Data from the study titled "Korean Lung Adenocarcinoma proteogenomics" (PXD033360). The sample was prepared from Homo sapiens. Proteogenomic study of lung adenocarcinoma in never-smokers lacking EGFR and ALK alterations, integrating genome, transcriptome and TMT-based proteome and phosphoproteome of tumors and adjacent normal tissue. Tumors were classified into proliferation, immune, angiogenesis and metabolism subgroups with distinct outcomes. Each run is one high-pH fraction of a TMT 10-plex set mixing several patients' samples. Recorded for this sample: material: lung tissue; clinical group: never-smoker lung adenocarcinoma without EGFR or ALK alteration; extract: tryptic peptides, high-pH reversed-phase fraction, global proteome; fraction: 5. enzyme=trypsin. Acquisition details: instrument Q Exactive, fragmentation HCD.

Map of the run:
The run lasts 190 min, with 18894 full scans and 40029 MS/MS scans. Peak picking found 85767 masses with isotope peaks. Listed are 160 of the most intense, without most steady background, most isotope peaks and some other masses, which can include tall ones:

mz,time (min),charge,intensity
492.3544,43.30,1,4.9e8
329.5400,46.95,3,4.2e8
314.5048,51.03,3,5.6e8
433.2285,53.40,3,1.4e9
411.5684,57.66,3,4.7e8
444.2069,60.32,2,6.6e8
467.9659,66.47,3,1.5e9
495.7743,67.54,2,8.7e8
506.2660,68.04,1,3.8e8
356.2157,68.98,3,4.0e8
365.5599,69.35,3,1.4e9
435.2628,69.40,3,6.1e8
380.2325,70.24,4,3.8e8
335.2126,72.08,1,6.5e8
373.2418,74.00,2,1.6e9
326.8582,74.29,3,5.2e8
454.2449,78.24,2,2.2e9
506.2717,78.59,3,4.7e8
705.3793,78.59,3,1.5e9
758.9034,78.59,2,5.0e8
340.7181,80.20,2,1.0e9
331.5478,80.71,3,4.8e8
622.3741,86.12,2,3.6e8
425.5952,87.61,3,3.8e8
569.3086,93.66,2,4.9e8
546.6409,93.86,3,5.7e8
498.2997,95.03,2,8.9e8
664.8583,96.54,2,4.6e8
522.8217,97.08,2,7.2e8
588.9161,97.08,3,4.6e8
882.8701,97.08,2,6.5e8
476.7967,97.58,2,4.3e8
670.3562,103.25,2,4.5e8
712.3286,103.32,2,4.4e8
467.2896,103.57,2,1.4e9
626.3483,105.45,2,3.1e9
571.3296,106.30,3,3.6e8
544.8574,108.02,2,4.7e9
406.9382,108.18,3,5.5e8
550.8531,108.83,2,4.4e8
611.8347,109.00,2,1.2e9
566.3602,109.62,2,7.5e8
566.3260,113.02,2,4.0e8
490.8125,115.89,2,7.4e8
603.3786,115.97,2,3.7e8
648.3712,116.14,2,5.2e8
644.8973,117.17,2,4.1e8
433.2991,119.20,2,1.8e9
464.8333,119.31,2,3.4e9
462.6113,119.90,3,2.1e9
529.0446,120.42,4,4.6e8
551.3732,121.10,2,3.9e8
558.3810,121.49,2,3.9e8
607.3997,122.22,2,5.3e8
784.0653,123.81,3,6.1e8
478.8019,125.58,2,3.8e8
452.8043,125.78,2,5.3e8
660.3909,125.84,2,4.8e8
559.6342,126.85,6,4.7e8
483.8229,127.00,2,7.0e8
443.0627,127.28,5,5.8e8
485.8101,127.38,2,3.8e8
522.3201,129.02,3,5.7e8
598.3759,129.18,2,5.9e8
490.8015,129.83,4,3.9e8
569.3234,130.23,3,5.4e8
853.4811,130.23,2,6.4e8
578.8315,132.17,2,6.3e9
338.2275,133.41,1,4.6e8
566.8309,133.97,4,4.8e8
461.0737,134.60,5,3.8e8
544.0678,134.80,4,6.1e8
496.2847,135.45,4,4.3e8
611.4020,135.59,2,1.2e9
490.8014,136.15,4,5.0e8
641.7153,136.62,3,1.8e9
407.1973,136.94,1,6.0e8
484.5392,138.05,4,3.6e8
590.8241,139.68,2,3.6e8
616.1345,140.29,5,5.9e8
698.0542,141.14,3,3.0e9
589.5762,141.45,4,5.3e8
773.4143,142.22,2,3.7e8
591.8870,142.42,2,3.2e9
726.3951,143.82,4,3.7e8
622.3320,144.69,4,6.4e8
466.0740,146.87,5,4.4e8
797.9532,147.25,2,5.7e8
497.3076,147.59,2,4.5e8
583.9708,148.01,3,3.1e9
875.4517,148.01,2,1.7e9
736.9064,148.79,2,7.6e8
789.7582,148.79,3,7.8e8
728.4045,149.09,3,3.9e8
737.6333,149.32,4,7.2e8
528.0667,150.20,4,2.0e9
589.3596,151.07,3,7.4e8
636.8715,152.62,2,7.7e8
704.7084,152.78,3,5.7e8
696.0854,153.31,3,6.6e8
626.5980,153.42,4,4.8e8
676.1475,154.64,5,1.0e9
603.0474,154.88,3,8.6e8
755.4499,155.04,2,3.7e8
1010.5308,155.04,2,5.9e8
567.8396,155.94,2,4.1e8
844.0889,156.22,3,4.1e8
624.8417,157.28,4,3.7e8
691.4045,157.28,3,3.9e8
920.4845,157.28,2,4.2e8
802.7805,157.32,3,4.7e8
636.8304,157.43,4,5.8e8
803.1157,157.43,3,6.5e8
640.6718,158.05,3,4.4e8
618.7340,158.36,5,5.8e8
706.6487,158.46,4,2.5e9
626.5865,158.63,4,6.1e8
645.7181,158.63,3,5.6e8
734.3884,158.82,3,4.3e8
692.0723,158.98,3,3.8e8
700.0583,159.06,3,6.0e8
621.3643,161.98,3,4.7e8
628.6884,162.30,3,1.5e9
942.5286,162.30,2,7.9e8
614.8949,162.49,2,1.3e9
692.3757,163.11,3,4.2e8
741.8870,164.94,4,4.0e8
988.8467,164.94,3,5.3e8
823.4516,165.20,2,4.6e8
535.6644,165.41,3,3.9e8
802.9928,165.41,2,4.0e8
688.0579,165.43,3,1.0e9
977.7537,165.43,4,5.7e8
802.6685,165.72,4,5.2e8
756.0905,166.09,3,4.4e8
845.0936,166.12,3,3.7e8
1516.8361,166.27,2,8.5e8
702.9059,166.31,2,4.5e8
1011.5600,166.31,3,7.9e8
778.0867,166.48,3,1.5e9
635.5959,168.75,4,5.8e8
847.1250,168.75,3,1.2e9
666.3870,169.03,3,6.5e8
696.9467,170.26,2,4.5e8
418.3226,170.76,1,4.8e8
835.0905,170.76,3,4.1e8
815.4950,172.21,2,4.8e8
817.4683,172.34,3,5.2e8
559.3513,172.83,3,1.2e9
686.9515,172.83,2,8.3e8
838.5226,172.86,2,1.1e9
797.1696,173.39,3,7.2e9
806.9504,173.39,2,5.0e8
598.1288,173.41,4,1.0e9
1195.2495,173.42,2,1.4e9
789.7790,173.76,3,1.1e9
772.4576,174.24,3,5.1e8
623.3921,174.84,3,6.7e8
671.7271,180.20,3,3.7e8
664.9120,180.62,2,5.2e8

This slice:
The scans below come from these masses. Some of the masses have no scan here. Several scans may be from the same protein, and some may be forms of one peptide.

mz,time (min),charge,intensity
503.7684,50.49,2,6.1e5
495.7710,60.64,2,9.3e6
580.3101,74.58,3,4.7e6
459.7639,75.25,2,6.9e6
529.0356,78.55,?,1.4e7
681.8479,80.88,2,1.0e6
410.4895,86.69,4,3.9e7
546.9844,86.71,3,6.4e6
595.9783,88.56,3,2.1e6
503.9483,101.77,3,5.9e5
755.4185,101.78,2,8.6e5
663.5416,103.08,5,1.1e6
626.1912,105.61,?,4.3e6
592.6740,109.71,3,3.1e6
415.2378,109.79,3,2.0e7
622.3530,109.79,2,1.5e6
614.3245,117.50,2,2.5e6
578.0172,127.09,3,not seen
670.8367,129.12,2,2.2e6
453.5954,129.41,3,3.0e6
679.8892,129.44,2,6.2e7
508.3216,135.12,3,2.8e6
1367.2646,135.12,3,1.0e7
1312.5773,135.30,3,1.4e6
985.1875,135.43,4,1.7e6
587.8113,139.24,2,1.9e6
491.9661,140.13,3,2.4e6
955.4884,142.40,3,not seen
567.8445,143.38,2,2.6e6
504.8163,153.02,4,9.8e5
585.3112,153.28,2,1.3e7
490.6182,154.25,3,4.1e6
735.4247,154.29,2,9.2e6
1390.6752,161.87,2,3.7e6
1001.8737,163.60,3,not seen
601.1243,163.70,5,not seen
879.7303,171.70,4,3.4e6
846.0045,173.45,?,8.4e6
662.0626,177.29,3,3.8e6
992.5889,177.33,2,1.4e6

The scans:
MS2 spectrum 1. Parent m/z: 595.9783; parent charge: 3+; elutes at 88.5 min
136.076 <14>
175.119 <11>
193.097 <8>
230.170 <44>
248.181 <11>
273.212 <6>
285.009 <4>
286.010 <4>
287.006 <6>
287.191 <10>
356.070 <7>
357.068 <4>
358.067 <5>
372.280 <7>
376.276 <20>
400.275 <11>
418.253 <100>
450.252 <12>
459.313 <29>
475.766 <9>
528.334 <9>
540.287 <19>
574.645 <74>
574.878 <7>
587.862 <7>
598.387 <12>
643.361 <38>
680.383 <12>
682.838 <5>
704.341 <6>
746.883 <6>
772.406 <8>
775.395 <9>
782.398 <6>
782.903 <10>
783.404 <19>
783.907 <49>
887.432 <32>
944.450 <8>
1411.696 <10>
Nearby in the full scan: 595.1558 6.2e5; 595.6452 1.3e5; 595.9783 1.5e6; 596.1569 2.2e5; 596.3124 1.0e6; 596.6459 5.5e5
Peak identities:
y(1) +K(tmt)	376.276
y(5) 2+	450.252
b(1) +(tmt)-G	287.191
b(2) +L	400.275
b(3) +Q	528.334
b(4) +D	643.361
b(5) +E	772.406
b(6) +D	887.432
b(7) +G	944.450
y(2)-CH4SO	459.313
y(5)-CH4SO 2+	418.253
a(2)	372.280
precursor-CH4SO 3+	574.645
imm Y	136.076
tag ion	230.170
Candidate sequences: {"(tmt)-GLQDEDGYRM(ox)K(tmt)": "99%"}
Protein: Complement C4-B (C4B, P0C0L5) (or a close relative)

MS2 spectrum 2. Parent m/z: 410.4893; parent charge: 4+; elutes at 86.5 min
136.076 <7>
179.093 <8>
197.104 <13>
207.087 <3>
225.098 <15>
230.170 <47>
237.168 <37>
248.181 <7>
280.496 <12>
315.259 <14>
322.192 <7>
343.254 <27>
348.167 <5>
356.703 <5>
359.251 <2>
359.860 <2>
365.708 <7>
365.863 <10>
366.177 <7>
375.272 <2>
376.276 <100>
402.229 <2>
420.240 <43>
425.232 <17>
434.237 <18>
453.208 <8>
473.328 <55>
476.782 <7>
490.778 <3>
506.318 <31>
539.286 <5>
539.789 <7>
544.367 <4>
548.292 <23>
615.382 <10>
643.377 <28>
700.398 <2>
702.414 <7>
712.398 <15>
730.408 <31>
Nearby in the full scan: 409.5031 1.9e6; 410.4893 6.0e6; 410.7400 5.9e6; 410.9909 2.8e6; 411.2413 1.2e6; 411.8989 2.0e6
Peak identities:
y(1) +K(tmt)	376.276
y(2) +P	473.328
y(2) 2+	237.168
y(3) +A	544.367
b(1) +(tmt)-I	343.254
b(2) +Y	506.318
b(3) +H	643.377
b(3) 2+	322.192
b(4) +S	730.408
b(4) 2+	365.708
b(5) 2+ +H	434.237
b(6) 2+ +I	490.778
b(7) 2+ +D	548.292
b(7) 3+	365.863
y(1)-NH3	359.251
b(4)-H2O	712.398
b(4)-H2O 2+	356.703
b(5)-H2O 2+	425.232
b(7)-H2O 2+	539.286
a(1)	315.259
a(3)	615.382
a(4)	702.414
internal HS-CO	197.104
internal HS-H2O	207.087
internal HS	225.098
internal HID	366.177
internal SHID	453.208
imm Y	136.076
tag ion	230.170
Candidate sequences: {"(tmt)-IYHSHIDAPK(tmt)": "99%"}
Protein: Ceruloplasmin (CP, P00450)

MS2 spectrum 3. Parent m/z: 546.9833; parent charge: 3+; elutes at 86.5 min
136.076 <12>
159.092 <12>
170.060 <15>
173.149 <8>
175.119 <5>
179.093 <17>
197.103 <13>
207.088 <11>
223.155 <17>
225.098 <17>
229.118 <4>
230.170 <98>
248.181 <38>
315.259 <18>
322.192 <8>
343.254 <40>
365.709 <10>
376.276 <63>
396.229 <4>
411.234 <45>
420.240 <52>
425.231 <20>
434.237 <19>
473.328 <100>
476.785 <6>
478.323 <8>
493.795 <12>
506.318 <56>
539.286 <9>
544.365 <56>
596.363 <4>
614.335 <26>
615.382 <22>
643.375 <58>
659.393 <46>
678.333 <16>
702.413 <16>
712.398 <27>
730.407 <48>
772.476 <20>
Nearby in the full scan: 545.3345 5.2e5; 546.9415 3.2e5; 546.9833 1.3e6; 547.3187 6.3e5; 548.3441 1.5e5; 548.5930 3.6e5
Same neutral mass as scan 2, in a different charge state and at about the same time. Recurring here: scan 2's b(3), b(3) 2+, b(4), b(4) 2+, b(5) 2+, y(1), y(2) and y(3).
Peak identities:
y(1) +K(tmt)	376.276
y(2) +P	473.328
y(3) +A	544.365
y(4) +D	659.393
y(5) +I	772.476
b(1) +(tmt)-I	343.254
b(2) +Y	506.318
b(3) +H	643.375
b(3) 2+	322.192
b(4) +S	730.407
b(4) 2+	365.709
b(5) 2+ +H	434.237
b(4)-H2O	712.398
b(5)-H2O 2+	425.231
b(7)-H2O 2+	539.286
a(1)	315.259
a(2)	478.323
a(3)	615.382
a(4)	702.413
internal HS-CO	197.103
internal HS-H2O	207.088
internal HS	225.098
internal ID	229.118
imm Y	136.076
tag ion	230.170
Candidate sequences: {"(tmt)-IYHSHIDAPK(tmt)": "99%"}
Protein: Ceruloplasmin (CP, P00450)

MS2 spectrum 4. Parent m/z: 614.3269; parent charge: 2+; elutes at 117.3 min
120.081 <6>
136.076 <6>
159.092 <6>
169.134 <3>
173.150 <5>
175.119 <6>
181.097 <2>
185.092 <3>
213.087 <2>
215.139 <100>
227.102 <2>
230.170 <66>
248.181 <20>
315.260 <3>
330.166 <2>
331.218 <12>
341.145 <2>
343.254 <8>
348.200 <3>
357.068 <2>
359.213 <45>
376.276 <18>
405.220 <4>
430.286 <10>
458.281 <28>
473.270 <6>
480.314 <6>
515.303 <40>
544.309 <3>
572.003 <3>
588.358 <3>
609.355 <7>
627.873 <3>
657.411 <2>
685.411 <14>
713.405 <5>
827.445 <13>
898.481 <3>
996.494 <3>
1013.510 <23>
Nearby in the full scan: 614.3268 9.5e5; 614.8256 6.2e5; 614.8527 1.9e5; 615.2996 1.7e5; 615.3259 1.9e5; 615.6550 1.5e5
Peak identities:
y(2) +PV	215.139
y(3) +D	330.166
b(1) +(tmt)-E	359.213
b(2) +V	458.281
b(3) +G	515.303
b(5) +PT	713.405
b(6) +N	827.445
b(7) +A	898.481
b(8) +D	1013.510
a(1)	331.218
a(2)	430.286
a(5)	685.411
internal DP-CO	185.092
internal DP	213.087
tag ion	230.170
Candidate sequences: {"(tmt)-EVGPTNADPV": "99%"}
Protein: Ceruloplasmin (CP, P00450)

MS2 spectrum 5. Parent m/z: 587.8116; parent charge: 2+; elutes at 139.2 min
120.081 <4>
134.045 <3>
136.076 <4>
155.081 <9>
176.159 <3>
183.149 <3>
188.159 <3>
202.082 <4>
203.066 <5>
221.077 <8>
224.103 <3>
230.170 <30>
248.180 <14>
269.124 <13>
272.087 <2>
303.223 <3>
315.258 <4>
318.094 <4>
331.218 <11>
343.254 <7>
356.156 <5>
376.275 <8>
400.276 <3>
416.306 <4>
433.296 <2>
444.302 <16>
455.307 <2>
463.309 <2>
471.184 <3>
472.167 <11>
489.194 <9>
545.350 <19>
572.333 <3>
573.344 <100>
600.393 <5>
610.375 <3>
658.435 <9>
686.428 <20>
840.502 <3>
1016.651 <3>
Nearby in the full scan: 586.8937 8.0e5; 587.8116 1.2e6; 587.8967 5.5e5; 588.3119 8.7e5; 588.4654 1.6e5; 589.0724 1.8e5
Peak identities:
y(1) +D	134.045
y(2) +S	221.077
y(5) +PGN	489.194
b(1) +(tmt)-T	331.218
b(2) +L	444.302
b(3) +E	573.344
b(4) +I	686.428
b(6) +PG	840.502
y(2)-H2O	203.066
y(3)-NH3	318.094
y(5)-H2O	471.184
y(5)-NH3	472.167
a(1)	303.223
a(2)	416.306
a(3)	545.350
a(4)	658.435
internal PG	155.081
internal NS	202.082
internal PGN	269.124
internal PGNS	356.156
tag ion	230.170
Candidate sequences: {"(tmt)-TLEIPGNSD": "99%"}
Protein: Complement C4-B (C4B, P0C0L5) (or a close relative)

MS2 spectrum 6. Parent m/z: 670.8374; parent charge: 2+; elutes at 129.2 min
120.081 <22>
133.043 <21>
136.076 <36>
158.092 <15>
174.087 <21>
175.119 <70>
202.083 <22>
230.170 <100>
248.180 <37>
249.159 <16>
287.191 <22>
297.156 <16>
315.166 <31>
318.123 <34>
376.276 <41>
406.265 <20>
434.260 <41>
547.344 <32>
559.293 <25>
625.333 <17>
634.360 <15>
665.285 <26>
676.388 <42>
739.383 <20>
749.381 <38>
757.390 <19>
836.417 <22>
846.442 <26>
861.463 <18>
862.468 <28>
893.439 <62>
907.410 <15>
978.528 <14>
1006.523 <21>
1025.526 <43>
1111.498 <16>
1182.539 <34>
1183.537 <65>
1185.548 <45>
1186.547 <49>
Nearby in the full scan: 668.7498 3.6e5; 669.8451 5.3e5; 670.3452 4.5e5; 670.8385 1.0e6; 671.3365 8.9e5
Peak identities:
y(1) +R	175.119
y(5)	665.285
y(7) +LE	907.410
b(1) +(tmt)-G	287.191
b(2) +F	434.260
b(3) +L	547.344
b(4) +E	676.388
b(5) +C(cam)	836.417
b(6) +G	893.439
b(7) +I	1006.523
y(1)-NH3	158.092
y(2)-NH3	318.123
a(2)	406.265
a(7)	978.528
imm F	120.081
imm C(cam)	133.043
tag ion	230.170
Candidate sequences: {"(tmt)-GFLEC(cam)GIC(cam)R": "99%"}
Protein: Integrin beta-2 (ITGB2, P05107)

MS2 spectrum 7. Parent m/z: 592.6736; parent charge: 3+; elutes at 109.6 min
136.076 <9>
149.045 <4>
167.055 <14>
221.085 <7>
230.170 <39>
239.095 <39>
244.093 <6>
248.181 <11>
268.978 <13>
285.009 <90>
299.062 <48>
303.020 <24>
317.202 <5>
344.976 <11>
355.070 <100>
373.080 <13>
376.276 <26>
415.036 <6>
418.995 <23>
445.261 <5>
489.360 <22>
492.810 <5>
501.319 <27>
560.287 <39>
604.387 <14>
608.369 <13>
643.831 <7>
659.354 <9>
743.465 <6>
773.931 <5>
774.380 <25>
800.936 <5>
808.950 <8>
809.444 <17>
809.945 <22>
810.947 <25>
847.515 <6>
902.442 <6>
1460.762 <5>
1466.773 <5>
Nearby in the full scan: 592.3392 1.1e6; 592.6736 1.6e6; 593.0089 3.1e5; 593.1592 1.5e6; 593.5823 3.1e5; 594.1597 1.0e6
Peak identities:
y(1) +K(tmt)	376.276
y(2) +I	489.360
y(3) +D	604.387
y(6) 2+ +QLR	501.319
y(8) 2+ +VD	608.369
b(1) +(tmt)-S	317.202
b(2) +Q	445.261
b(3) +D	560.287
b(4) +V	659.354
b(5) +D	774.380
b(6) +Q	902.442
b(9) 2+ +LRD	643.831
y(4)-NH3	743.465
y(6)-NH3 2+	492.810
tag ion	230.170
Candidate sequences: {"(tmt)-SQDVDQLRDIK(tmt) as its M+1 isotope": "99%"}
Protein: Sister chromatid cohesion protein PDS5 homolog A (PDS5A, Q29RF7)

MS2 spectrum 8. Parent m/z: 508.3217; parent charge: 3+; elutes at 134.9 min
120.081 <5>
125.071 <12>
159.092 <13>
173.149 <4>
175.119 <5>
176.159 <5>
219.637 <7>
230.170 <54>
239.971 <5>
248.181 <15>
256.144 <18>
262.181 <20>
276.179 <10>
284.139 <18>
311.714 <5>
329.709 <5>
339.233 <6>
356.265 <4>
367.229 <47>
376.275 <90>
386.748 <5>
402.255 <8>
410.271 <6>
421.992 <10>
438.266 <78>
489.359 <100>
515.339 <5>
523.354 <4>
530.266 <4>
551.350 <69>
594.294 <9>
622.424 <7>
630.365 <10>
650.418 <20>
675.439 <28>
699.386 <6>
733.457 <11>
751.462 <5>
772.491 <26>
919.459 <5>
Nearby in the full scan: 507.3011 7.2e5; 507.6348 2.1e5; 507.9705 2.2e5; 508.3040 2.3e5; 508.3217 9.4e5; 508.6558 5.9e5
Peak identities:
y(1) +K(tmt)	376.275
y(2) +L	489.359
y(3) +W	675.439
y(4) +P	772.491
y(4) 2+	386.748
b(1) +(tmt)-H	367.229
b(2) +A	438.266
b(2) 2+	219.637
b(3) +L	551.350
b(3) 2+	276.179
b(4) +V	650.418
b(5) +T	751.462
y(3)-NH3 2+	329.709
b(5)-H2O	733.457
a(1)	339.233
a(2)	410.271
a(3)	523.354
a(4)	622.424
internal PW-CO	256.144
internal PW	284.139
imm W	159.092
tag ion	230.170
Candidate sequences: {"(tmt)-HALVTPWLK(tmt)": "99%"}
Protein: E3 ubiquitin-protein ligase listerin (LTN1, O94822)

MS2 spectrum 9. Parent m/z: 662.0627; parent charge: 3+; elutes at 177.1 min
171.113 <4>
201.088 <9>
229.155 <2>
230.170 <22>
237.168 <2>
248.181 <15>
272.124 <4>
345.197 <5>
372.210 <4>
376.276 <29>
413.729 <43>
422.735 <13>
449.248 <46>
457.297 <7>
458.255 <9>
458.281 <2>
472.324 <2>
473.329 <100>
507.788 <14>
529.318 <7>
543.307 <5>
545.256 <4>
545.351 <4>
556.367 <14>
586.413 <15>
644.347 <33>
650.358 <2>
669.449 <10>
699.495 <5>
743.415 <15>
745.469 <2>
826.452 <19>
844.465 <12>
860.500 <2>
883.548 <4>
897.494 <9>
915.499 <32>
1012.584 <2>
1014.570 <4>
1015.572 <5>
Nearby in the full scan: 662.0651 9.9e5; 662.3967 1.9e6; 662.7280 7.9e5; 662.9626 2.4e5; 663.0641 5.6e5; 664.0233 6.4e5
Peak identities:
y(1) +K(tmt)	376.276
y(2) +P	473.329
y(2) 2+	237.168
y(3) +L	586.413
y(4) +I	699.495
b(1) +(tmt)-D	345.197
b(2) +I	458.281
b(3) +A	529.318
b(4) +D	644.347
b(5) +V	743.415
b(6) +T	844.465
b(7) +A	915.499
b(8) +V	1014.570
b(6)-H2O	826.452
b(7)-H2O	897.494
internal AV	171.113
internal AE	201.088
internal AEA	272.124
tag ion	230.170
b(8) M+1	1015.572
Candidate sequences: {"(tmt)-DIADVTAVAEAILPK(tmt)": "99%"}
Protein: E1A-binding protein p400 (EP400, Q96L91)

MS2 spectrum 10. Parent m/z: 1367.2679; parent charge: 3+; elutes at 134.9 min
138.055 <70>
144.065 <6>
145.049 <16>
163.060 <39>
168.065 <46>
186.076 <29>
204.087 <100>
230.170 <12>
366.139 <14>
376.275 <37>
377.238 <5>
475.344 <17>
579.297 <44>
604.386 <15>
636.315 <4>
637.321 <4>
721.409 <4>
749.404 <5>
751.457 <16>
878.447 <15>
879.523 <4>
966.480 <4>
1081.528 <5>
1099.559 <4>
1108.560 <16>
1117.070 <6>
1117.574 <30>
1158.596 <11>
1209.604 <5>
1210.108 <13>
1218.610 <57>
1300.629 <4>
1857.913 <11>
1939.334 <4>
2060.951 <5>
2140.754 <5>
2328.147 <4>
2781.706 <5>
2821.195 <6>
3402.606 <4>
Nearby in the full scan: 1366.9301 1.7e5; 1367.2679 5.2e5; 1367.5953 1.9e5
Peak identities:
y(1) +K(tmt)	376.275
y(2) +V	475.344
y(3) +E	604.386
y(4) +F	751.457
y(5) +Q	879.523
b(1) +(tmt)-F	377.238
b(3) +SD	579.297
b(4) +G	636.315
b(5) +L	749.404
b(6) +E	878.447
a(5)	721.409
ox HexNAc fragment	138.055
ox HexNAc fragment	144.065
ox HexNAc-2H2O	168.065
ox HexNAc-H2O	186.076
ox HexNAc	204.087
ox HexHexNAc	366.139
Y0 2+	1117.070
Y1 2+	1218.610
tag ion	230.170
b(4) M+1	637.321
Y0 2+ M+1	1117.574
Candidate sequences: {"(tmt)-FSDGLESN(HexNAc2Hex9)SSTQFEVK(tmt) as its M+2 isotope": "90%"}
Protein: Complement C4-B (C4B, P0C0L5) (or a close relative)

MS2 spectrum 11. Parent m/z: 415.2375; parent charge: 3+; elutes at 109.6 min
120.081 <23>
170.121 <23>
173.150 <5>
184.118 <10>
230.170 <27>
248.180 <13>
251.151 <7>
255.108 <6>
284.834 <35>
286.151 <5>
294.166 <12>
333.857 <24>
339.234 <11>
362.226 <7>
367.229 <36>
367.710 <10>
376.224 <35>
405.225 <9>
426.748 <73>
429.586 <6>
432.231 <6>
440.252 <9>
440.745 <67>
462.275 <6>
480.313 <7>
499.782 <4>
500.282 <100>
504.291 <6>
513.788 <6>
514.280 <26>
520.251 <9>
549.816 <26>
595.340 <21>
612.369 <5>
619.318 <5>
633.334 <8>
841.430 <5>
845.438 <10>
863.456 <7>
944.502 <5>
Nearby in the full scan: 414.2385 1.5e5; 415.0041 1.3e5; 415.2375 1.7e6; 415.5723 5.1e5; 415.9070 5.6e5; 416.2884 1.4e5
Peak identities:
b(1) +(tmt)-H	367.229
b(1) 2+	184.118
b(2) +I	480.313
b(3) +D	595.340
b(4) 2+ +R	376.224
b(5) 2+ +E	440.745
b(6) 2+ +F	514.280
b(4)-NH3 2+	367.710
b(5)-NH3	863.456
b(5)-NH3 2+	432.231
a(1)	339.234
imm F	120.081
tag ion	230.170
Candidate sequences: {"(tmt)-HIDREFVV": "98%"}
Protein: Ceruloplasmin (CP, P00450)

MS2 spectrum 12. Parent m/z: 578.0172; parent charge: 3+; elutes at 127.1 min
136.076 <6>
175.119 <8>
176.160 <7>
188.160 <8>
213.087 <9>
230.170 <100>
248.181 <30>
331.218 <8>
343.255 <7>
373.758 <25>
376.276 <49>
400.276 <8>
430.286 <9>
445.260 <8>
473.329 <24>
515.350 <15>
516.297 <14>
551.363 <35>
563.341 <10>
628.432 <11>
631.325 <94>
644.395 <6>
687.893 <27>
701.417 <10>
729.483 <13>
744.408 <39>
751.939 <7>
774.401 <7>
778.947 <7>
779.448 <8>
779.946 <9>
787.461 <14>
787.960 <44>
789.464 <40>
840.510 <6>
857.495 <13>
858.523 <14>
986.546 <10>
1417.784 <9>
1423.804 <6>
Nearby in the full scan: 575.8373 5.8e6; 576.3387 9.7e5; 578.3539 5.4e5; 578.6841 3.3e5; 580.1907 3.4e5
Peak identities:
y(1) +K(tmt)	376.276
y(4) 2+ +TLR	373.758
y(7) 2+ +IIE	551.363
y(9) 2+ +AD	644.395
y(10) 2+ +N	701.417
b(1) +(tmt)-T	331.218
b(2) +N	445.260
b(3) +A	516.297
b(4) +D	631.325
b(5) +I	744.408
b(6) +I	857.495
y(2)-NH3	515.350
y(3)-NH3	628.432
y(4)-NH3	729.483
y(5)-NH3	858.523
tag ion	230.170
Candidate sequences: {"(tmt)-TNADIIETLRK(tmt)": "99%"}
Protein: Myocyte-specific enhancer factor 2D (MEF2D, Q14814)

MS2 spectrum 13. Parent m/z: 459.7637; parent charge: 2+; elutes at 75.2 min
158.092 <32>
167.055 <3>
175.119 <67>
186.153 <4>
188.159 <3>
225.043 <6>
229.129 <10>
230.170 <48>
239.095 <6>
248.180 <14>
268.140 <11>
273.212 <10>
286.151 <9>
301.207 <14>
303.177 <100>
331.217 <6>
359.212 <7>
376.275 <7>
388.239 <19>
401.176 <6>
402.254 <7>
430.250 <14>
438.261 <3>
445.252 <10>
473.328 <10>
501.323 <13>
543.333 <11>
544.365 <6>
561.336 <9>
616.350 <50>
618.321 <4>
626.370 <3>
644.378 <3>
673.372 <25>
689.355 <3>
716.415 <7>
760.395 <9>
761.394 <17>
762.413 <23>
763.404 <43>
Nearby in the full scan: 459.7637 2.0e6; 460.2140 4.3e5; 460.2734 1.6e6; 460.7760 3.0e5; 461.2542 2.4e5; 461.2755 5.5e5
Peak identities:
y(1) +R	175.119
y(3) +GA	303.177
b(1) +(tmt)-E	359.212
b(2) +A	430.250
b(4) +SV	616.350
b(5) +G	673.372
y(1)-NH3	158.092
y(2)-NH3	229.129
y(3)-NH3	286.151
a(1)	331.217
a(2)	402.254
tag ion	230.170
Candidate sequences: {"(tmt)-EASVGAR": "35%"}
Protein: E3 ubiquitin-protein ligase RNF149 (RNF149, Q8NC42), if the peptide is right

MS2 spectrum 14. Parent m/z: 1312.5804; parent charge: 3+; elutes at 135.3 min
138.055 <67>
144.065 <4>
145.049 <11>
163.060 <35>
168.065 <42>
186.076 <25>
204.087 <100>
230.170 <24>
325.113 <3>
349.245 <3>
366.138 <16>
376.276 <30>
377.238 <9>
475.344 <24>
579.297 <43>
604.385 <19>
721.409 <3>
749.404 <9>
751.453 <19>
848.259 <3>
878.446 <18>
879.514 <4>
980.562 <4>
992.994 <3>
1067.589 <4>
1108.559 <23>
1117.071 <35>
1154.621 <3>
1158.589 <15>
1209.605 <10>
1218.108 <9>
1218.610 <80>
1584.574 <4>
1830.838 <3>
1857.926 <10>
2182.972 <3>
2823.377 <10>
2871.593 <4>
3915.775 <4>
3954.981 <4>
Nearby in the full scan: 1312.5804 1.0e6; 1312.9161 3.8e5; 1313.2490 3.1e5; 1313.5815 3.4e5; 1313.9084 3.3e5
Peak identities:
y(1) +K(tmt)	376.276
y(2) +V	475.344
y(3) +E	604.385
y(4) +F	751.453
y(5) +Q	879.514
y(6) +T	980.562
y(7) +S	1067.589
y(8) +S	1154.621
b(1) +(tmt)-F	377.238
b(3) +SD	579.297
b(5) +GL	749.404
b(6) +E	878.446
a(1)	349.245
a(5)	721.409
ox HexNAc fragment	138.055
ox HexNAc fragment	144.065
ox HexNAc-2H2O	168.065
ox HexNAc-H2O	186.076
ox HexNAc	204.087
ox HexHexNAc	366.138
Y0 2+	1117.071
Y1 2+	1218.610
tag ion	230.170
Candidate sequences: {"(tmt)-FSDGLESN(HexNAc2Hex8)SSTQFEVK(tmt)": "90%"}
Protein: Complement C4-B (C4B, P0C0L5) (or a close relative)

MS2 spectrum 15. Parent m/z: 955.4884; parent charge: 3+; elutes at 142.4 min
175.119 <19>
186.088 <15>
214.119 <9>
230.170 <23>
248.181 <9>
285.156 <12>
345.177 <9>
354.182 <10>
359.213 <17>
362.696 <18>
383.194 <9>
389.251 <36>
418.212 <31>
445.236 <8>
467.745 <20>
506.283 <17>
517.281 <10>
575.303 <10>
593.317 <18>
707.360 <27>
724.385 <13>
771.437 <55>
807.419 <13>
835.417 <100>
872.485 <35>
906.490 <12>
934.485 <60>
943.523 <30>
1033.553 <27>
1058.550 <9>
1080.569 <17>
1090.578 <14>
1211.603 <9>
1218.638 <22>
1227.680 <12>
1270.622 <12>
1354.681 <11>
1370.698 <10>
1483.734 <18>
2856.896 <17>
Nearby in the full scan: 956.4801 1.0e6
Peak identities:
y(1) +R	175.119
y(3) +LT	389.251
y(7)	771.437
y(8) +T	872.485
y(9) +A	943.523
y(10) +D	1058.550
b(1) +(tmt)-E	359.213
b(2) +F	506.283
b(3) +S	593.317
b(4) +N	707.360
b(5) +Q	835.417
b(6) +V	934.485
b(7) +V	1033.553
b(8) +G	1090.578
b(9) +Q	1218.638
y(12)-CH4SO	1270.622
y(14)-CH4SO	1483.734
b(3)-H2O	575.303
a(5)	807.419
a(6)	906.490
internal GQ	186.088
internal VN	214.119
internal VGQ	285.156
internal PGID	383.194
tag ion	230.170
Candidate sequences: {"(tmt)-EFSNQVVGQVNVEM(ox)DATPGIDLTR": "90%"}
Protein: Keratin, type I cytoskeletal 13 (KRT13, P13646) (or a close relative), a common contaminant

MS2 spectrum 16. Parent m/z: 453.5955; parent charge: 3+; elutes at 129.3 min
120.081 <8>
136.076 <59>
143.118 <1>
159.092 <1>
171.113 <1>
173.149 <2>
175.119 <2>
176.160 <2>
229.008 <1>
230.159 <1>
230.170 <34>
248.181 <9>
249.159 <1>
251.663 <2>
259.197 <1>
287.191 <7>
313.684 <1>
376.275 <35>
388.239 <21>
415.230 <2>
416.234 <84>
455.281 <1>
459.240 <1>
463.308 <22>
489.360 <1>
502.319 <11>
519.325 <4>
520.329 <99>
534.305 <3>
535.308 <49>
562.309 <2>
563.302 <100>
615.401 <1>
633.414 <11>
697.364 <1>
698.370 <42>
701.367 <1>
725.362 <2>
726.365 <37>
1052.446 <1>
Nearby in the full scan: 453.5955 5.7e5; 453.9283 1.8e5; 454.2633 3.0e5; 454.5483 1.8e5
Peak identities:
y(1) +K(tmt)	376.275
y(2) +S	463.308
y(3) +G	520.329
y(4) +I	633.414
b(1) +(tmt)-G	287.191
b(2) +E	416.234
b(3) +F	563.302
b(4) +Y	726.365
y(3)-H2O	502.319
y(3)-H2O 2+	251.663
y(4)-H2O	615.401
a(1)	259.197
a(2)	388.239
a(3)	535.308
a(4)	698.370
internal IG-CO	143.118
internal IG	171.113
imm F	120.081
imm Y	136.076
tag ion	230.170
Candidate sequences: {"(tmt)-GEFYIGSK(tmt)": "99%"}
Protein: Ceruloplasmin (CP, P00450)

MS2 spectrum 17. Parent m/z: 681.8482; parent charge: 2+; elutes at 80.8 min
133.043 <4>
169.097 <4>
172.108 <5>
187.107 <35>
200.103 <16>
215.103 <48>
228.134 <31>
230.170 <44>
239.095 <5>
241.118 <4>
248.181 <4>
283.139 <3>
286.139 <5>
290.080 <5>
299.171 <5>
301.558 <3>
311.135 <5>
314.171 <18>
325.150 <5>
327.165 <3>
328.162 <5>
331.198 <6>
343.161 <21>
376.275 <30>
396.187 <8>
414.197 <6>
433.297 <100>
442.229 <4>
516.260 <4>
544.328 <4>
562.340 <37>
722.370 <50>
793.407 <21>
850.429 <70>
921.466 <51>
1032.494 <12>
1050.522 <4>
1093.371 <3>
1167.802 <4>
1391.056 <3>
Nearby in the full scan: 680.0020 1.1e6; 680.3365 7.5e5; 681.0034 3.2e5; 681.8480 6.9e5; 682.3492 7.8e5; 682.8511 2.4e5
Peak identities:
y(1) +K(tmt)	376.275
y(2) +G	433.297
y(3) +E	562.340
y(4) +C(cam)	722.370
y(5) +A	793.407
y(6) +G	850.429
y(7) +A	921.466
b(2) +VD	215.103
b(3) +V	314.171
b(4) +Q	442.229
y(3)-H2O	544.328
y(8)-NH3	1032.494
y(8)-H2O 2+	516.260
a(2)	187.107
internal QA-CO	172.108
internal QA	200.103
internal VQ	228.134
internal C(cam)E	290.080
internal VQA	299.171
internal QAGA	328.162
internal DVQ	343.161
internal DVQA	414.197
imm C(cam)	133.043
tag ion	230.170
Candidate sequences: {"VDVQAGAC(cam)EGK(tmt)": "99%"}
Protein: Complement C4-B (C4B, P0C0L5) (or a close relative)

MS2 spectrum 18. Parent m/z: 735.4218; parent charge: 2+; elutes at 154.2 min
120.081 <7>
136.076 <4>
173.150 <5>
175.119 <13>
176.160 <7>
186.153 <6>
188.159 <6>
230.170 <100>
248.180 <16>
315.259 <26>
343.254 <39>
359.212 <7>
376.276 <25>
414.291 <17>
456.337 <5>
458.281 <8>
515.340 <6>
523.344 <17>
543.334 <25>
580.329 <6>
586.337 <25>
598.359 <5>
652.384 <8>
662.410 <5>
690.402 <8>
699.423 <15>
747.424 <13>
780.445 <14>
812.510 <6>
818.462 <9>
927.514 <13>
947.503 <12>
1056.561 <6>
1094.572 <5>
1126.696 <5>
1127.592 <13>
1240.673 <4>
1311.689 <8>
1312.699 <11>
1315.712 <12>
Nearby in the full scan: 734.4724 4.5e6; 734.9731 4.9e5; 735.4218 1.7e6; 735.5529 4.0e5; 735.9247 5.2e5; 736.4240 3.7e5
Peak identities:
y(1) +K(tmt)	376.276
y(2) +F	523.344
y(3) +E	652.384
y(5) +GA	780.445
y(6) +F	927.514
y(7) +E	1056.561
y(8) +A	1127.592
b(1) +(tmt)-L	343.254
b(2) +A	414.291
b(3) +E	543.334
b(4) +F	690.402
b(5) +G	747.424
b(6) +A	818.462
b(7) +E	947.503
b(8) +F	1094.572
a(1)	315.259
a(3)	515.340
a(4)	662.410
imm F	120.081
tag ion	230.170
Candidate sequences: {"(tmt)-LAEFGAEFK(tmt)": "99%"}
Protein: Bis(monoacylglycero)phosphate synthase CLN5 (CLN5, O75503)

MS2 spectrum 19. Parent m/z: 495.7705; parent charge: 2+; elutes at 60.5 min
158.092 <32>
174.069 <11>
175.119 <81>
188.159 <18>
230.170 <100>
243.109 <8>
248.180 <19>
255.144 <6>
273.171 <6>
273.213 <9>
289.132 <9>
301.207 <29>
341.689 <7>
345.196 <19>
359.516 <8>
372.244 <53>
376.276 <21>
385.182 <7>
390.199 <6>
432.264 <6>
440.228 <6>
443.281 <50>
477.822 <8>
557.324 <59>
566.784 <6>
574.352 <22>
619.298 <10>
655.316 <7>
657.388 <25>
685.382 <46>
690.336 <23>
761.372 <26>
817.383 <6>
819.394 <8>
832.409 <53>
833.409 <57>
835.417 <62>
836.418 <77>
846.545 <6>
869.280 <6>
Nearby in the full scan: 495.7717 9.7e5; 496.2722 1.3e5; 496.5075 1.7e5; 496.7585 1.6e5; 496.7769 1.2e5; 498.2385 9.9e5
Peak identities:
y(1) +R	175.119
y(5)	619.298
y(6) +A	690.336
b(1) +(tmt)-A	301.207
b(2) +A	372.244
b(3) +A	443.281
b(4) +N	557.324
b(5) +Q	685.382
y(1)-NH3	158.092
y(2)-NH3	289.132
a(1)	273.213
a(5)	657.388
internal AANQ	385.182
tag ion	230.170
Candidate sequences: {"(tmt)-AAANQMR": "99%"}
Protein: Complement C4-B (C4B, P0C0L5) (or a close relative)

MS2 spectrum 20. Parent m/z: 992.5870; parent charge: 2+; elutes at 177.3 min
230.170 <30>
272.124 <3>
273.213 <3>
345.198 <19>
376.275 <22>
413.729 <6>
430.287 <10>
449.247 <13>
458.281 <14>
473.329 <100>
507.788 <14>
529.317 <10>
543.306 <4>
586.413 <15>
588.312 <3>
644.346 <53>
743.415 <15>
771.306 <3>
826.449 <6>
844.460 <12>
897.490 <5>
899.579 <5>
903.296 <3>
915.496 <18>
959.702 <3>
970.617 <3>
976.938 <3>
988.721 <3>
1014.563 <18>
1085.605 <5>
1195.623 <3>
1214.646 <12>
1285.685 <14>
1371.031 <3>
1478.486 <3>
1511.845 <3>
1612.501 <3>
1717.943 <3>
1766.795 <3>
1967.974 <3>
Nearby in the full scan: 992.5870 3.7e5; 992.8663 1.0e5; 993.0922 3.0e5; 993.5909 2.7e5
Same neutral mass as scan 9, in a different charge state and at about the same time. Recurring here: scan 9's b(4), b(5), b(6), b(7), b(8), y(1), y(2) and y(3).
Peak identities:
y(1) +K(tmt)	376.275
y(2) +P	473.329
y(3) +L	586.413
y(6) +EAI	899.579
y(7) +A	970.617
b(1) +(tmt)-D	345.198
b(2) +I	458.281
b(3) +A	529.317
b(4) +D	644.346
b(5) +V	743.415
b(6) +T	844.460
b(7) +A	915.496
b(8) +V	1014.563
b(9) +A	1085.605
b(10) +E	1214.646
b(11) +A	1285.685
b(13) +IL	1511.845
b(6)-H2O	826.449
b(7)-H2O	897.490
a(2)	430.287
internal AEA	272.124
tag ion	230.170
Candidate sequences: {"(tmt)-DIADVTAVAEAILPK(tmt)": "99%"}
Protein: E1A-binding protein p400 (EP400, Q96L91)

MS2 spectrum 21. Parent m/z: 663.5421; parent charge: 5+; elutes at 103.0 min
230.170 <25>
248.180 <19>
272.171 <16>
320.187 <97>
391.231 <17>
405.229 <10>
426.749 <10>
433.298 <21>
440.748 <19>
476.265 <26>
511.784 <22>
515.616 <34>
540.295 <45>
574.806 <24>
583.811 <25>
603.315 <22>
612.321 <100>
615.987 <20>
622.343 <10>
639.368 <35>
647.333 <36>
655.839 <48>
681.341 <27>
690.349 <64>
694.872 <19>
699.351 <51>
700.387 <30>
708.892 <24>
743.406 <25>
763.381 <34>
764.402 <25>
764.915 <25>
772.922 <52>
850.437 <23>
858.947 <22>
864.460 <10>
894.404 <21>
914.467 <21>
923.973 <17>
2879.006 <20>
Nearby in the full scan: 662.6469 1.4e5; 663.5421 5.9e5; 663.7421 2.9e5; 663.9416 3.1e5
Peak identities:
y(2) +PR	272.171
y(6)	639.368
y(6) 2+	320.187
y(13) 2+	708.892
y(15) 2+ +GA	772.922
y(15) 3+	515.616
y(17) 2+ +GD	858.947
b(4) 2+	405.229
b(5) 2+ +A	440.748
b(6) 2+ +A	476.265
b(7) 2+ +A	511.784
b(8) 2+ +G	540.295
b(9) 2+ +S	583.811
b(10) 2+ +G	612.321
b(11) 2+ +S	655.839
b(12) 2+ +S	699.351
b(14) 2+ +AG	763.381
y(6)-NH3	622.343
y(13)-NH3 2+	700.387
y(17)-NH3 2+	850.437
y(19)-NH3 2+	914.467
b(9)-H2O 2+	574.806
b(10)-H2O 2+	603.315
b(12)-H2O 2+	690.349
tag ion	230.170
Candidate sequences: {"(tmt)-RFFEAAAGSGSSAGAGDGAGPQRLPEPGGRPR as its M+1 isotope": "90%"}
Protein: Uncharacterized protein MISP3 (MISP3, Q96FF7)

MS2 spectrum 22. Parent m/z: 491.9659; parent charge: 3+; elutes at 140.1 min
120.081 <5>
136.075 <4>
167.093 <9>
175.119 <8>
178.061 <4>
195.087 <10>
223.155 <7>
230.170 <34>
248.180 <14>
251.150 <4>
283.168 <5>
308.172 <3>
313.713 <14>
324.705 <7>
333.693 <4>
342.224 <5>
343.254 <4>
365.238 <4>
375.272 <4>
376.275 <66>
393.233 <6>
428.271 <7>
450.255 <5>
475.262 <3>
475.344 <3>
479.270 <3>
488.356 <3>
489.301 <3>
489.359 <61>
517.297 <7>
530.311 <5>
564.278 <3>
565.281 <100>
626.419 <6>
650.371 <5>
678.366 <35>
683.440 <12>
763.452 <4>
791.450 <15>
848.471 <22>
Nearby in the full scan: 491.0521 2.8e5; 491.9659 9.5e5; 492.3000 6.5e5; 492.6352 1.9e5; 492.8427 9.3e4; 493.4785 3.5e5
Peak identities:
y(1) +K(tmt)	376.275
y(2) +L	489.359
y(3) +H	626.419
y(3) 2+	313.713
y(4) +G	683.440
y(4) 2+	342.224
b(1) +(tmt)-Y	393.233
b(2) +G	450.255
b(3) +D	565.281
b(4) +L	678.366
b(5) +L	791.450
b(6) +G	848.471
a(1)	365.238
a(4)	650.371
a(5)	763.452
internal GH-CO	167.093
internal GH	195.087
internal HL-CO	223.155
internal HL	251.150
internal LGH	308.172
imm Y	136.075
tag ion	230.170
Candidate sequences: {"(tmt)-YGDLLGHLK(tmt)": "99%"}
Protein: Bis(monoacylglycero)phosphate synthase CLN5 (CLN5, O75503)

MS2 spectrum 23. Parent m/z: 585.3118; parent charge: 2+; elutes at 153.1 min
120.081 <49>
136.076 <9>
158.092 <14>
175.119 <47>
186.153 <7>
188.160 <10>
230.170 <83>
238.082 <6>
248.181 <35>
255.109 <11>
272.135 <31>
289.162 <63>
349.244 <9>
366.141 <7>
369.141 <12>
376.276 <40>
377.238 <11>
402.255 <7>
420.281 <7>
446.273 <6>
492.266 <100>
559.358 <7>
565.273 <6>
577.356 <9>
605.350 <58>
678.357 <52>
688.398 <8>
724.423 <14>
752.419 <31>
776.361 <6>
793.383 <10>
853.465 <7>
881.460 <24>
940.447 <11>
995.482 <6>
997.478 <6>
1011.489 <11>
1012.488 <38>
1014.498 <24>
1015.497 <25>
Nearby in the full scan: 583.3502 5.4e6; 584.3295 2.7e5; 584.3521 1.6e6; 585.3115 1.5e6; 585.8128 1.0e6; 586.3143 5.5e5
Peak identities:
y(1) +R	175.119
y(2) +N	289.162
y(4) +FE	565.273
y(5) +L	678.357
y(6) +D	793.383
b(1) +(tmt)-F	377.238
b(2) +D	492.266
b(3) +L	605.350
b(4) +F	752.419
b(5) +E	881.460
y(1)-NH3	158.092
y(2)-NH3	272.135
y(6)-NH3	776.361
a(1)	349.244
a(3)	577.356
a(4)	724.423
a(5)	853.465
imm F	120.081
tag ion	230.170
Candidate sequences: {"(tmt)-FDLFENR": "99%"}
Protein: Heat shock protein HSP 90-alpha (HSP90AA1, P07900)

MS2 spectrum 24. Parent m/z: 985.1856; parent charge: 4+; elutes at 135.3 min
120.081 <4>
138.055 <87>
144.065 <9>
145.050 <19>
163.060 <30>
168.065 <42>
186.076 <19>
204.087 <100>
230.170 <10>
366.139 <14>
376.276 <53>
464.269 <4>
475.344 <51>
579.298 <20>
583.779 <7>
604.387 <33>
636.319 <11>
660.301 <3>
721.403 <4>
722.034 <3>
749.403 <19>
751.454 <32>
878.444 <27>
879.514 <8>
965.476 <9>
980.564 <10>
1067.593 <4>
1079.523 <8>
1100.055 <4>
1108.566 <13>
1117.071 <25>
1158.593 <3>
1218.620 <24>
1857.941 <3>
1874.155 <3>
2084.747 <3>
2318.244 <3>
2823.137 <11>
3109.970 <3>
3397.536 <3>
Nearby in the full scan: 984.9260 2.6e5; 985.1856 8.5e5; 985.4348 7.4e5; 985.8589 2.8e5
Peak identities:
y(1) +K(tmt)	376.276
y(2) +V	475.344
y(3) +E	604.387
y(4) +F	751.454
y(5) +Q	879.514
y(6) +T	980.564
y(7) +S	1067.593
b(2) +(tmt)-FS	464.269
b(3) +D	579.298
b(4) +G	636.319
b(5) +L	749.403
b(6) +E	878.444
b(7) +S	965.476
b(8) +N	1079.523
a(5)	721.403
ox HexNAc fragment	138.055
ox HexNAc fragment	144.065
ox HexNAc-2H2O	168.065
ox HexNAc-H2O	186.076
ox HexNAc	204.087
ox HexHexNAc	366.139
Y0 2+	1117.071
Y1 2+	1218.620
imm F	120.081
tag ion	230.170
Candidate sequences: {"(tmt)-FSDGLESN(HexNAc2Hex8)SSTQFEVK(tmt) as its M+2 isotope": "90%"}
Protein: Complement C4-B (C4B, P0C0L5) (or a close relative)

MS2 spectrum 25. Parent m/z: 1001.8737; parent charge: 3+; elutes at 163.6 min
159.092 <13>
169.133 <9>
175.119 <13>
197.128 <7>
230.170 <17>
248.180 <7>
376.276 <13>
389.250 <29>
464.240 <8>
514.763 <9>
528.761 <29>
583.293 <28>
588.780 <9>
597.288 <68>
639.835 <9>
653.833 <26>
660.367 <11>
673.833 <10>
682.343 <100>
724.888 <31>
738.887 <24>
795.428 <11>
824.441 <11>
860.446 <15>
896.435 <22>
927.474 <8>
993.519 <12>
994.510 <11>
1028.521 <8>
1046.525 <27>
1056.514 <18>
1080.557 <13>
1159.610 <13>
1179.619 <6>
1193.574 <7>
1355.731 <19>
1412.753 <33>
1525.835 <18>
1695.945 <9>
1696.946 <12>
Peak identities:
y(1) +R	175.119
y(3) +TI	389.250
y(6) +VGD	660.367
y(8) +AE	860.446
y(9) +W	1046.525
y(10) +I	1159.610
y(12) +PV	1355.731
y(13) +G	1412.753
y(14) +L	1525.835
y(16) +GI	1695.945
b(6)	927.474
b(6) 2+	464.240
b(7) +E	1056.514
b(7) 2+	528.761
b(8) +H	1193.574
b(8) 2+	597.288
b(9) 2+ +L	653.833
b(10) 2+ +G	682.343
b(11) 2+ +I	738.887
b(12) 2+ +L	795.428
y(9)-H2O	1028.521
y(9)-H2O 2+	514.763
b(8)-NH3 2+	588.780
b(10)-NH3 2+	673.833
internal PV-CO	169.133
internal PV	197.128
imm W	159.092
tag ion	230.170
y(16) M+1	1696.946
Candidate sequences: {"(tmt)-ERGPEEEHLGILGPVIWAEVGDTIR as its M+2 isotope": "99%"}
Protein: Ceruloplasmin (CP, P00450)

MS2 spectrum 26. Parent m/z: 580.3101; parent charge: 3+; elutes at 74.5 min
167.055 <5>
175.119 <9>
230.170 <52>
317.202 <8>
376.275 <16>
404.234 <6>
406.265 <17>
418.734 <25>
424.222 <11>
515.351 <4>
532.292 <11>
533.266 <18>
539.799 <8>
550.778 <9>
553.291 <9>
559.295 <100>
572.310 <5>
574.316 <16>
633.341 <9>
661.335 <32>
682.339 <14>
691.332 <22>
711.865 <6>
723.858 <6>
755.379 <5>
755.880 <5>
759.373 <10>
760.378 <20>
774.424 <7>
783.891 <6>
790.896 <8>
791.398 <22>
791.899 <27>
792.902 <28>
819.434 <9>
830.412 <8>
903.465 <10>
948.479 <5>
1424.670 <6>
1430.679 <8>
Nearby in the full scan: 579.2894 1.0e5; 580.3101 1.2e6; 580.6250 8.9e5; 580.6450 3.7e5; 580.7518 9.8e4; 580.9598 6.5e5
Peak identities:
y(1) +K(tmt)	376.275
y(5) 2+	418.734
y(7) 2+ +LE	539.799
y(10) 2+ +SQE	711.865
b(1) +(tmt)-S	317.202
b(2) +S	404.234
b(3) +Q	532.292
b(4) +E	661.335
b(5) +L	774.424
b(6) +E	903.465
y(2)-NH3	515.351
y(5)-NH3	819.434
y(6)-NH3	948.479
a(4)	633.341
tag ion	230.170
Candidate sequences: {"(tmt)-SSQELEGSC(cam)RK(tmt)": "99%"}
Protein: Integrin beta-2 (ITGB2, P05107)

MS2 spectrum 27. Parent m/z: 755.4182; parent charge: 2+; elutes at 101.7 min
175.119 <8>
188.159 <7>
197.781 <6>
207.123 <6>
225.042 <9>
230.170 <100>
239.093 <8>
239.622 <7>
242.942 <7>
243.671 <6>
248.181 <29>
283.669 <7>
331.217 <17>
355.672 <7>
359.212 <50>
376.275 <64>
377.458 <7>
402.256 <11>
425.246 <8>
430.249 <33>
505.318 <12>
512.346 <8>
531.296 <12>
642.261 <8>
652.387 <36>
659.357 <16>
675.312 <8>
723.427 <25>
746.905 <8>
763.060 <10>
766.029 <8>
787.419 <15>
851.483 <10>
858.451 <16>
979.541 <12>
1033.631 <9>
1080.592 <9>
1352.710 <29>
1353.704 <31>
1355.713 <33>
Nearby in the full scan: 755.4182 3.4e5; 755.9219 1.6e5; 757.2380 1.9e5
Peak identities:
y(1) +K(tmt)	376.275
y(2) +E	505.318
y(3) +F	652.387
y(4) +A	723.427
y(5) +Q	851.483
y(6) +Q	979.541
y(7) +T	1080.592
b(1) +(tmt)-E	359.212
b(2) +A	430.249
b(3) +T	531.296
b(4) +Q	659.357
b(5) +Q	787.419
b(6) +A	858.451
a(1)	331.217
a(2)	402.256
precursor-NH3 2+	746.905
tag ion	230.170
Candidate sequences: {"(tmt)-EATQQAFEK(tmt)": "99%"}
Protein: E3 ubiquitin-protein ligase listerin (LTN1, O94822)

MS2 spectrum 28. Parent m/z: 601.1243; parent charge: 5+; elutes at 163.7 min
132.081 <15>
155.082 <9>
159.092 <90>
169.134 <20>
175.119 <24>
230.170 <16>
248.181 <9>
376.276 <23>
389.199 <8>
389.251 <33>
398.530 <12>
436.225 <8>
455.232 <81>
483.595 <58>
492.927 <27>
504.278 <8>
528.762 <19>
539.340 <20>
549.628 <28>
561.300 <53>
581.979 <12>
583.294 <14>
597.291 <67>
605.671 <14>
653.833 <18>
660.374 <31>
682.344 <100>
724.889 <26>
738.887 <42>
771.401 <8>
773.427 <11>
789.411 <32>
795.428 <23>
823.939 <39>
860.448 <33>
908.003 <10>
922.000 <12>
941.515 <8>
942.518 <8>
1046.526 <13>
Peak identities:
y(1) +R	175.119
y(3) +TI	389.251
y(4) +D	504.278
y(5) +G	561.300
y(6) +V	660.374
y(7) +E	789.411
y(8) +A	860.448
y(9) +W	1046.526
b(7) 2+	528.762
b(8) 2+ +H	597.291
b(8) 3+	398.530
b(9) 2+ +L	653.833
b(9) 3+	436.225
b(10) 2+ +G	682.344
b(10) 3+	455.232
b(11) 2+ +I	738.887
b(11) 3+	492.927
b(12) 2+ +L	795.428
b(13) 2+ +G	823.939
b(13) 3+	549.628
b(14) 3+ +P	581.979
b(15) 2+ +V	922.000
y(7)-H2O	771.401
internal GP	155.082
imm W	159.092
tag ion	230.170
Candidate sequences: {"(tmt)-ERGPEEEHLGILGPVIWAEVGDTIR": "99%"}
Protein: Ceruloplasmin (CP, P00450)

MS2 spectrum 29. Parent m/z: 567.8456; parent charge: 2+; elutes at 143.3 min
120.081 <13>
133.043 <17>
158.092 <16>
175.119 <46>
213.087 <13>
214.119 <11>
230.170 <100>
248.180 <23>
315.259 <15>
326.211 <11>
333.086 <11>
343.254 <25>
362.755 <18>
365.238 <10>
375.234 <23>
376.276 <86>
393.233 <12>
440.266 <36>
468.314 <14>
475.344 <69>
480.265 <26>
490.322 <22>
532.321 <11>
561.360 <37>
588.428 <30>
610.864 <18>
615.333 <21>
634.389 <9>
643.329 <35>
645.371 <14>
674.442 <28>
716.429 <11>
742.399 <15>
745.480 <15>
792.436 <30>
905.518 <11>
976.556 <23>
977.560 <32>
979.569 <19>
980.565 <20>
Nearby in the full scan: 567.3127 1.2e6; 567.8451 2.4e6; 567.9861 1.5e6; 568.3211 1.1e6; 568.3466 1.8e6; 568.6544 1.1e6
Peak identities:
y(1) +R	175.119
y(6)	645.371
y(7) +F	792.436
b(1) +(tmt)-L	343.254
b(2) +F	490.322
b(3) +A	561.360
b(4) +L	674.442
b(5) +A	745.480
y(1)-NH3	158.092
a(1)	315.259
imm F	120.081
tag ion	230.170
Candidate sequences: {"(tmt)-LFALANTR": "99%"}
Protein: Leiomodin-1 (LMOD1, P29536)

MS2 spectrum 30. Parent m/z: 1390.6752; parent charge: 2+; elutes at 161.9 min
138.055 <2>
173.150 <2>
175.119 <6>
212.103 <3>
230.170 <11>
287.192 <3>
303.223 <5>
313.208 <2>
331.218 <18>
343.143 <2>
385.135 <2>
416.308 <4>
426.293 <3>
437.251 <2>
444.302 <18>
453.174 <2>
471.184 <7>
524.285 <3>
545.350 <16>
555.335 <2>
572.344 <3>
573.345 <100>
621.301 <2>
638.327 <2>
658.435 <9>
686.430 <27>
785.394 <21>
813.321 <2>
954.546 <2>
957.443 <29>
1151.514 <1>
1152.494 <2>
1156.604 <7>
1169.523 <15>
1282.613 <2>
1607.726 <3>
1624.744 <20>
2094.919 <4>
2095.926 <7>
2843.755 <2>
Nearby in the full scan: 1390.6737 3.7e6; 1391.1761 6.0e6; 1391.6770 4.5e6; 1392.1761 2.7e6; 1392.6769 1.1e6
Relative to scan 5, this peptide measures about 1605.73 Da heavier. Recurring here: scan 5's b(1), b(2), b(3) and b(4). Shifted by that mass: that scan's y(5) to 2094.919 (y(19) here).
Peak identities:
y(1) +R	175.119
y(3) +YV	437.251
y(4) +S	524.285
y(5) +N	638.327
y(6) +F	785.394
y(8) +GD	957.443
y(10) +PD	1169.523
y(11) +I	1282.613
y(14) +PNM	1624.744
y(19)	2094.919
b(1) +(tmt)-T	331.218
b(2) +L	444.302
b(3) +E	573.345
b(4) +I	686.430
b(7) +PGN	954.546
b(9) +SD	1156.604
y(5)-NH3	621.301
y(10)-H2O	1151.514
y(10)-NH3	1152.494
y(14)-NH3	1607.726
b(2)-H2O	426.293
b(3)-H2O	555.335
a(1)	303.223
a(2)	416.308
a(3)	545.350
a(4)	658.435
internal PN	212.103
internal PNM	343.143
internal PDGD	385.135
internal PGNSD	471.184
tag ion	230.170
y(19) M+1	2095.926
Candidate sequences: {"(tmt)-TLEIPGNSDPNMIPDGDFNSYVR": "99%"}
Protein: Complement C4-B (C4B, P0C0L5) (or a close relative)

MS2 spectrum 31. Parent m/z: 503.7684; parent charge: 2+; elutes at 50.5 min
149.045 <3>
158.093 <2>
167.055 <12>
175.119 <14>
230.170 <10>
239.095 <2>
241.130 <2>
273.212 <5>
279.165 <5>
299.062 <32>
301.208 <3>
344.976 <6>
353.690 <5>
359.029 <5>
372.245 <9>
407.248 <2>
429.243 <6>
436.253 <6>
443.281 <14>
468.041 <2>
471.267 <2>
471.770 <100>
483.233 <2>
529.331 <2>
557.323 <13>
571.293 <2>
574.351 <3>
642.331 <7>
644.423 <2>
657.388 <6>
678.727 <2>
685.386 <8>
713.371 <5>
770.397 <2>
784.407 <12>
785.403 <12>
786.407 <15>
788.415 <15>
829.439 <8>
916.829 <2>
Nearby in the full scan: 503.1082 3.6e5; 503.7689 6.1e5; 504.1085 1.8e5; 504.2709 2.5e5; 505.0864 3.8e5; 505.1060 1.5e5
Compared with scan 19, this peptide measures about 16.00 Da heavier. Shared peaks include scan 19's b(1), b(2), b(3), b(4), b(5) and y(1).
Peak identities:
y(1) +R	175.119
b(1) +(tmt)-A	301.208
b(2) +A	372.245
b(3) +A	443.281
b(4) +N	557.323
b(5) +Q	685.386
y(1)-NH3	158.093
y(5)-CH4SO	571.293
y(6)-CH4SO	642.331
a(1)	273.212
a(4)	529.331
a(5)	657.388
precursor-CH4SO 2+	471.770
tag ion	230.170
Candidate sequences: {"(tmt)-AAANQM(ox)R": "99%"}
Protein: Complement C4-B (C4B, P0C0L5) (or a close relative)

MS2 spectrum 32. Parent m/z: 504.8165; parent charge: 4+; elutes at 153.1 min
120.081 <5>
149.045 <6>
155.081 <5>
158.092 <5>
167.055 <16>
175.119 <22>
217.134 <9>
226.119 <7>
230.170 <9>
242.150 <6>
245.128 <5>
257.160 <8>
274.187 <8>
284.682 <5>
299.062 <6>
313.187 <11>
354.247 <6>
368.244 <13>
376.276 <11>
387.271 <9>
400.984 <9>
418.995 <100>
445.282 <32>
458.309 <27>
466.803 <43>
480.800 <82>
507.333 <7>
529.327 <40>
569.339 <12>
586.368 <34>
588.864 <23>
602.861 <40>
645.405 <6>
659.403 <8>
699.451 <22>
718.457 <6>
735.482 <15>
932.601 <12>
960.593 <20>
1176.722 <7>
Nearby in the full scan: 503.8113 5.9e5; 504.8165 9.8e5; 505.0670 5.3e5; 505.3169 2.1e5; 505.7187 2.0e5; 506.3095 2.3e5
Peak identities:
y(1) +R	175.119
y(2) +V	274.187
y(3) +L	387.271
y(4) +A	458.309
y(5) +Q	586.368
y(6) +L	699.451
b(4)	735.482
b(4) 2+	368.244
b(6) 2+ +PG	445.282
b(7) +A	960.593
b(7) 2+	480.800
b(8) 2+ +P	529.327
b(9) 2+ +F	602.861
b(10) 2+ +L	659.403
y(1)-NH3	158.092
y(2)-NH3	257.160
y(5)-NH3	569.339
b(4)-NH3	718.457
a(7)	932.601
internal PG	155.081
internal PF-CO	217.134
internal PGA	226.119
internal LQ	242.150
internal PF	245.128
internal LQA	313.187
imm F	120.081
tag ion	230.170
Candidate sequences: {"(tmt)-RHLVPGAPFLLQALVR": "99%"}
Protein: Complement C4-B (C4B, P0C0L5) (or a close relative)

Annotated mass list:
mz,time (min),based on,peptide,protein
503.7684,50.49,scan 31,(tmt)-AAANQM(ox)R,C4B (or a close relative)
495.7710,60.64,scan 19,(tmt)-AAANQMR,C4B (or a close relative)
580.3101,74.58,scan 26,(tmt)-SSQELEGSC(cam)RK(tmt),ITGB2
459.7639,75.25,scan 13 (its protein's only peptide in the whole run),(tmt)-EASVGAR (only a guess),"RNF149, if the peptide is right (rests on one peptide)"
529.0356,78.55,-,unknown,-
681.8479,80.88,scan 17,VDVQAGAC(cam)EGK(tmt),C4B (or a close relative)
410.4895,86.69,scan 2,(tmt)-IYHSHIDAPK(tmt),CP
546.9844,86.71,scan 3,(tmt)-IYHSHIDAPK(tmt),CP
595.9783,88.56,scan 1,(tmt)-GLQDEDGYRM(ox)K(tmt),C4B (or a close relative)
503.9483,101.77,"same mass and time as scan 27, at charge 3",(tmt)-EATQQAFEK(tmt),LTN1
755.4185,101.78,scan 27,(tmt)-EATQQAFEK(tmt),LTN1
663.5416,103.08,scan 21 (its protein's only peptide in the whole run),(tmt)-RFFEAAAGSGSSAGAGDGAGPQRLPEPGGRPR as its M+1 isotope,MISP3 (rests on one peptide)
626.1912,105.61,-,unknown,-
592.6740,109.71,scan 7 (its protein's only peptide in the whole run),(tmt)-SQDVDQLRDIK(tmt) as its M+1 isotope,PDS5A (rests on one peptide)
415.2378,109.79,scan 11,(tmt)-HIDREFVV,CP
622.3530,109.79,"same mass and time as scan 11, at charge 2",(tmt)-HIDREFVV,CP
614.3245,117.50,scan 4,(tmt)-EVGPTNADPV,CP
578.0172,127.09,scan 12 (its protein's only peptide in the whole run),(tmt)-TNADIIETLRK(tmt),MEF2D (rests on one peptide)
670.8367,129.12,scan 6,(tmt)-GFLEC(cam)GIC(cam)R,ITGB2
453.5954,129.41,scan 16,(tmt)-GEFYIGSK(tmt),CP
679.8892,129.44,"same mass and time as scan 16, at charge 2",(tmt)-GEFYIGSK(tmt),CP
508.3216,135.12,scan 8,(tmt)-HALVTPWLK(tmt),LTN1
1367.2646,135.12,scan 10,(tmt)-FSDGLESN(HexNAc2Hex9)SSTQFEVK(tmt) as its M+2 isotope,C4B (or a close relative)
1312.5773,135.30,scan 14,(tmt)-FSDGLESN(HexNAc2Hex8)SSTQFEVK(tmt),C4B (or a close relative)
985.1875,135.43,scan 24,(tmt)-FSDGLESN(HexNAc2Hex8)SSTQFEVK(tmt) as its M+2 isotope,C4B (or a close relative)
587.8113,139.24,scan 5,(tmt)-TLEIPGNSD,C4B (or a close relative)
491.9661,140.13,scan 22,(tmt)-YGDLLGHLK(tmt),CLN5
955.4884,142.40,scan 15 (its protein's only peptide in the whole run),(tmt)-EFSNQVVGQVNVEM(ox)DATPGIDLTR,"KRT13 (or a close relative), a contaminant (rests on one peptide)"
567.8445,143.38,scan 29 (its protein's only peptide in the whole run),(tmt)-LFALANTR,LMOD1 (rests on one peptide)
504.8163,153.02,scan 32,(tmt)-RHLVPGAPFLLQALVR,C4B (or a close relative)
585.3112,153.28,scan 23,(tmt)-FDLFENR,HSP90AA1
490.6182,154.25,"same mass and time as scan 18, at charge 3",(tmt)-LAEFGAEFK(tmt),CLN5
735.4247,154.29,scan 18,(tmt)-LAEFGAEFK(tmt),CLN5
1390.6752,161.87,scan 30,(tmt)-TLEIPGNSDPNMIPDGDFNSYVR,C4B (or a close relative)
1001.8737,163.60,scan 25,(tmt)-ERGPEEEHLGILGPVIWAEVGDTIR as its M+2 isotope,CP
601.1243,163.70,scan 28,(tmt)-ERGPEEEHLGILGPVIWAEVGDTIR,CP
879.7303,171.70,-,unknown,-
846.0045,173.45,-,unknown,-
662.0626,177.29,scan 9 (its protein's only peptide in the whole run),(tmt)-DIADVTAVAEAILPK(tmt),EP400 (rests on one peptide)
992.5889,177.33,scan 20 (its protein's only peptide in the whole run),(tmt)-DIADVTAVAEAILPK(tmt),EP400 (rests on one peptide)

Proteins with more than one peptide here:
- Scans 1, 5, 10, 14, 17, 19, 24, 30, 31 and 32: 7 peptides of Complement C4-B (C4B, P0C0L5). These scans cover residues 219-234, 376-391, 560-570, 957-979, 1605-1615 and 1659-1665 of its 1744 residues. Each could also come from a close relative.
- Scans 2, 3, 4, 11, 16, 25 and 28: 5 peptides of Ceruloplasmin (CP, P00450). These scans cover residues 178-187, 212-219, 438-462, 524-533 and 771-778 of its 1065 residues.
- Scans 6 and 26: 2 peptides of Integrin beta-2 (ITGB2, P05107). These scans cover residues 463-471 and 489-499 of its 769 residues.
- Scans 8 and 27: 2 peptides of E3 ubiquitin-protein ligase listerin (LTN1, O94822). These scans cover residues 123-131 and 729-737 of its 1766 residues.
- Scans 18 and 22: 2 peptides of Bis(monoacylglycero)phosphate synthase CLN5 (CLN5, O75503). These scans cover residues 106-114 and 242-250 of its 358 residues.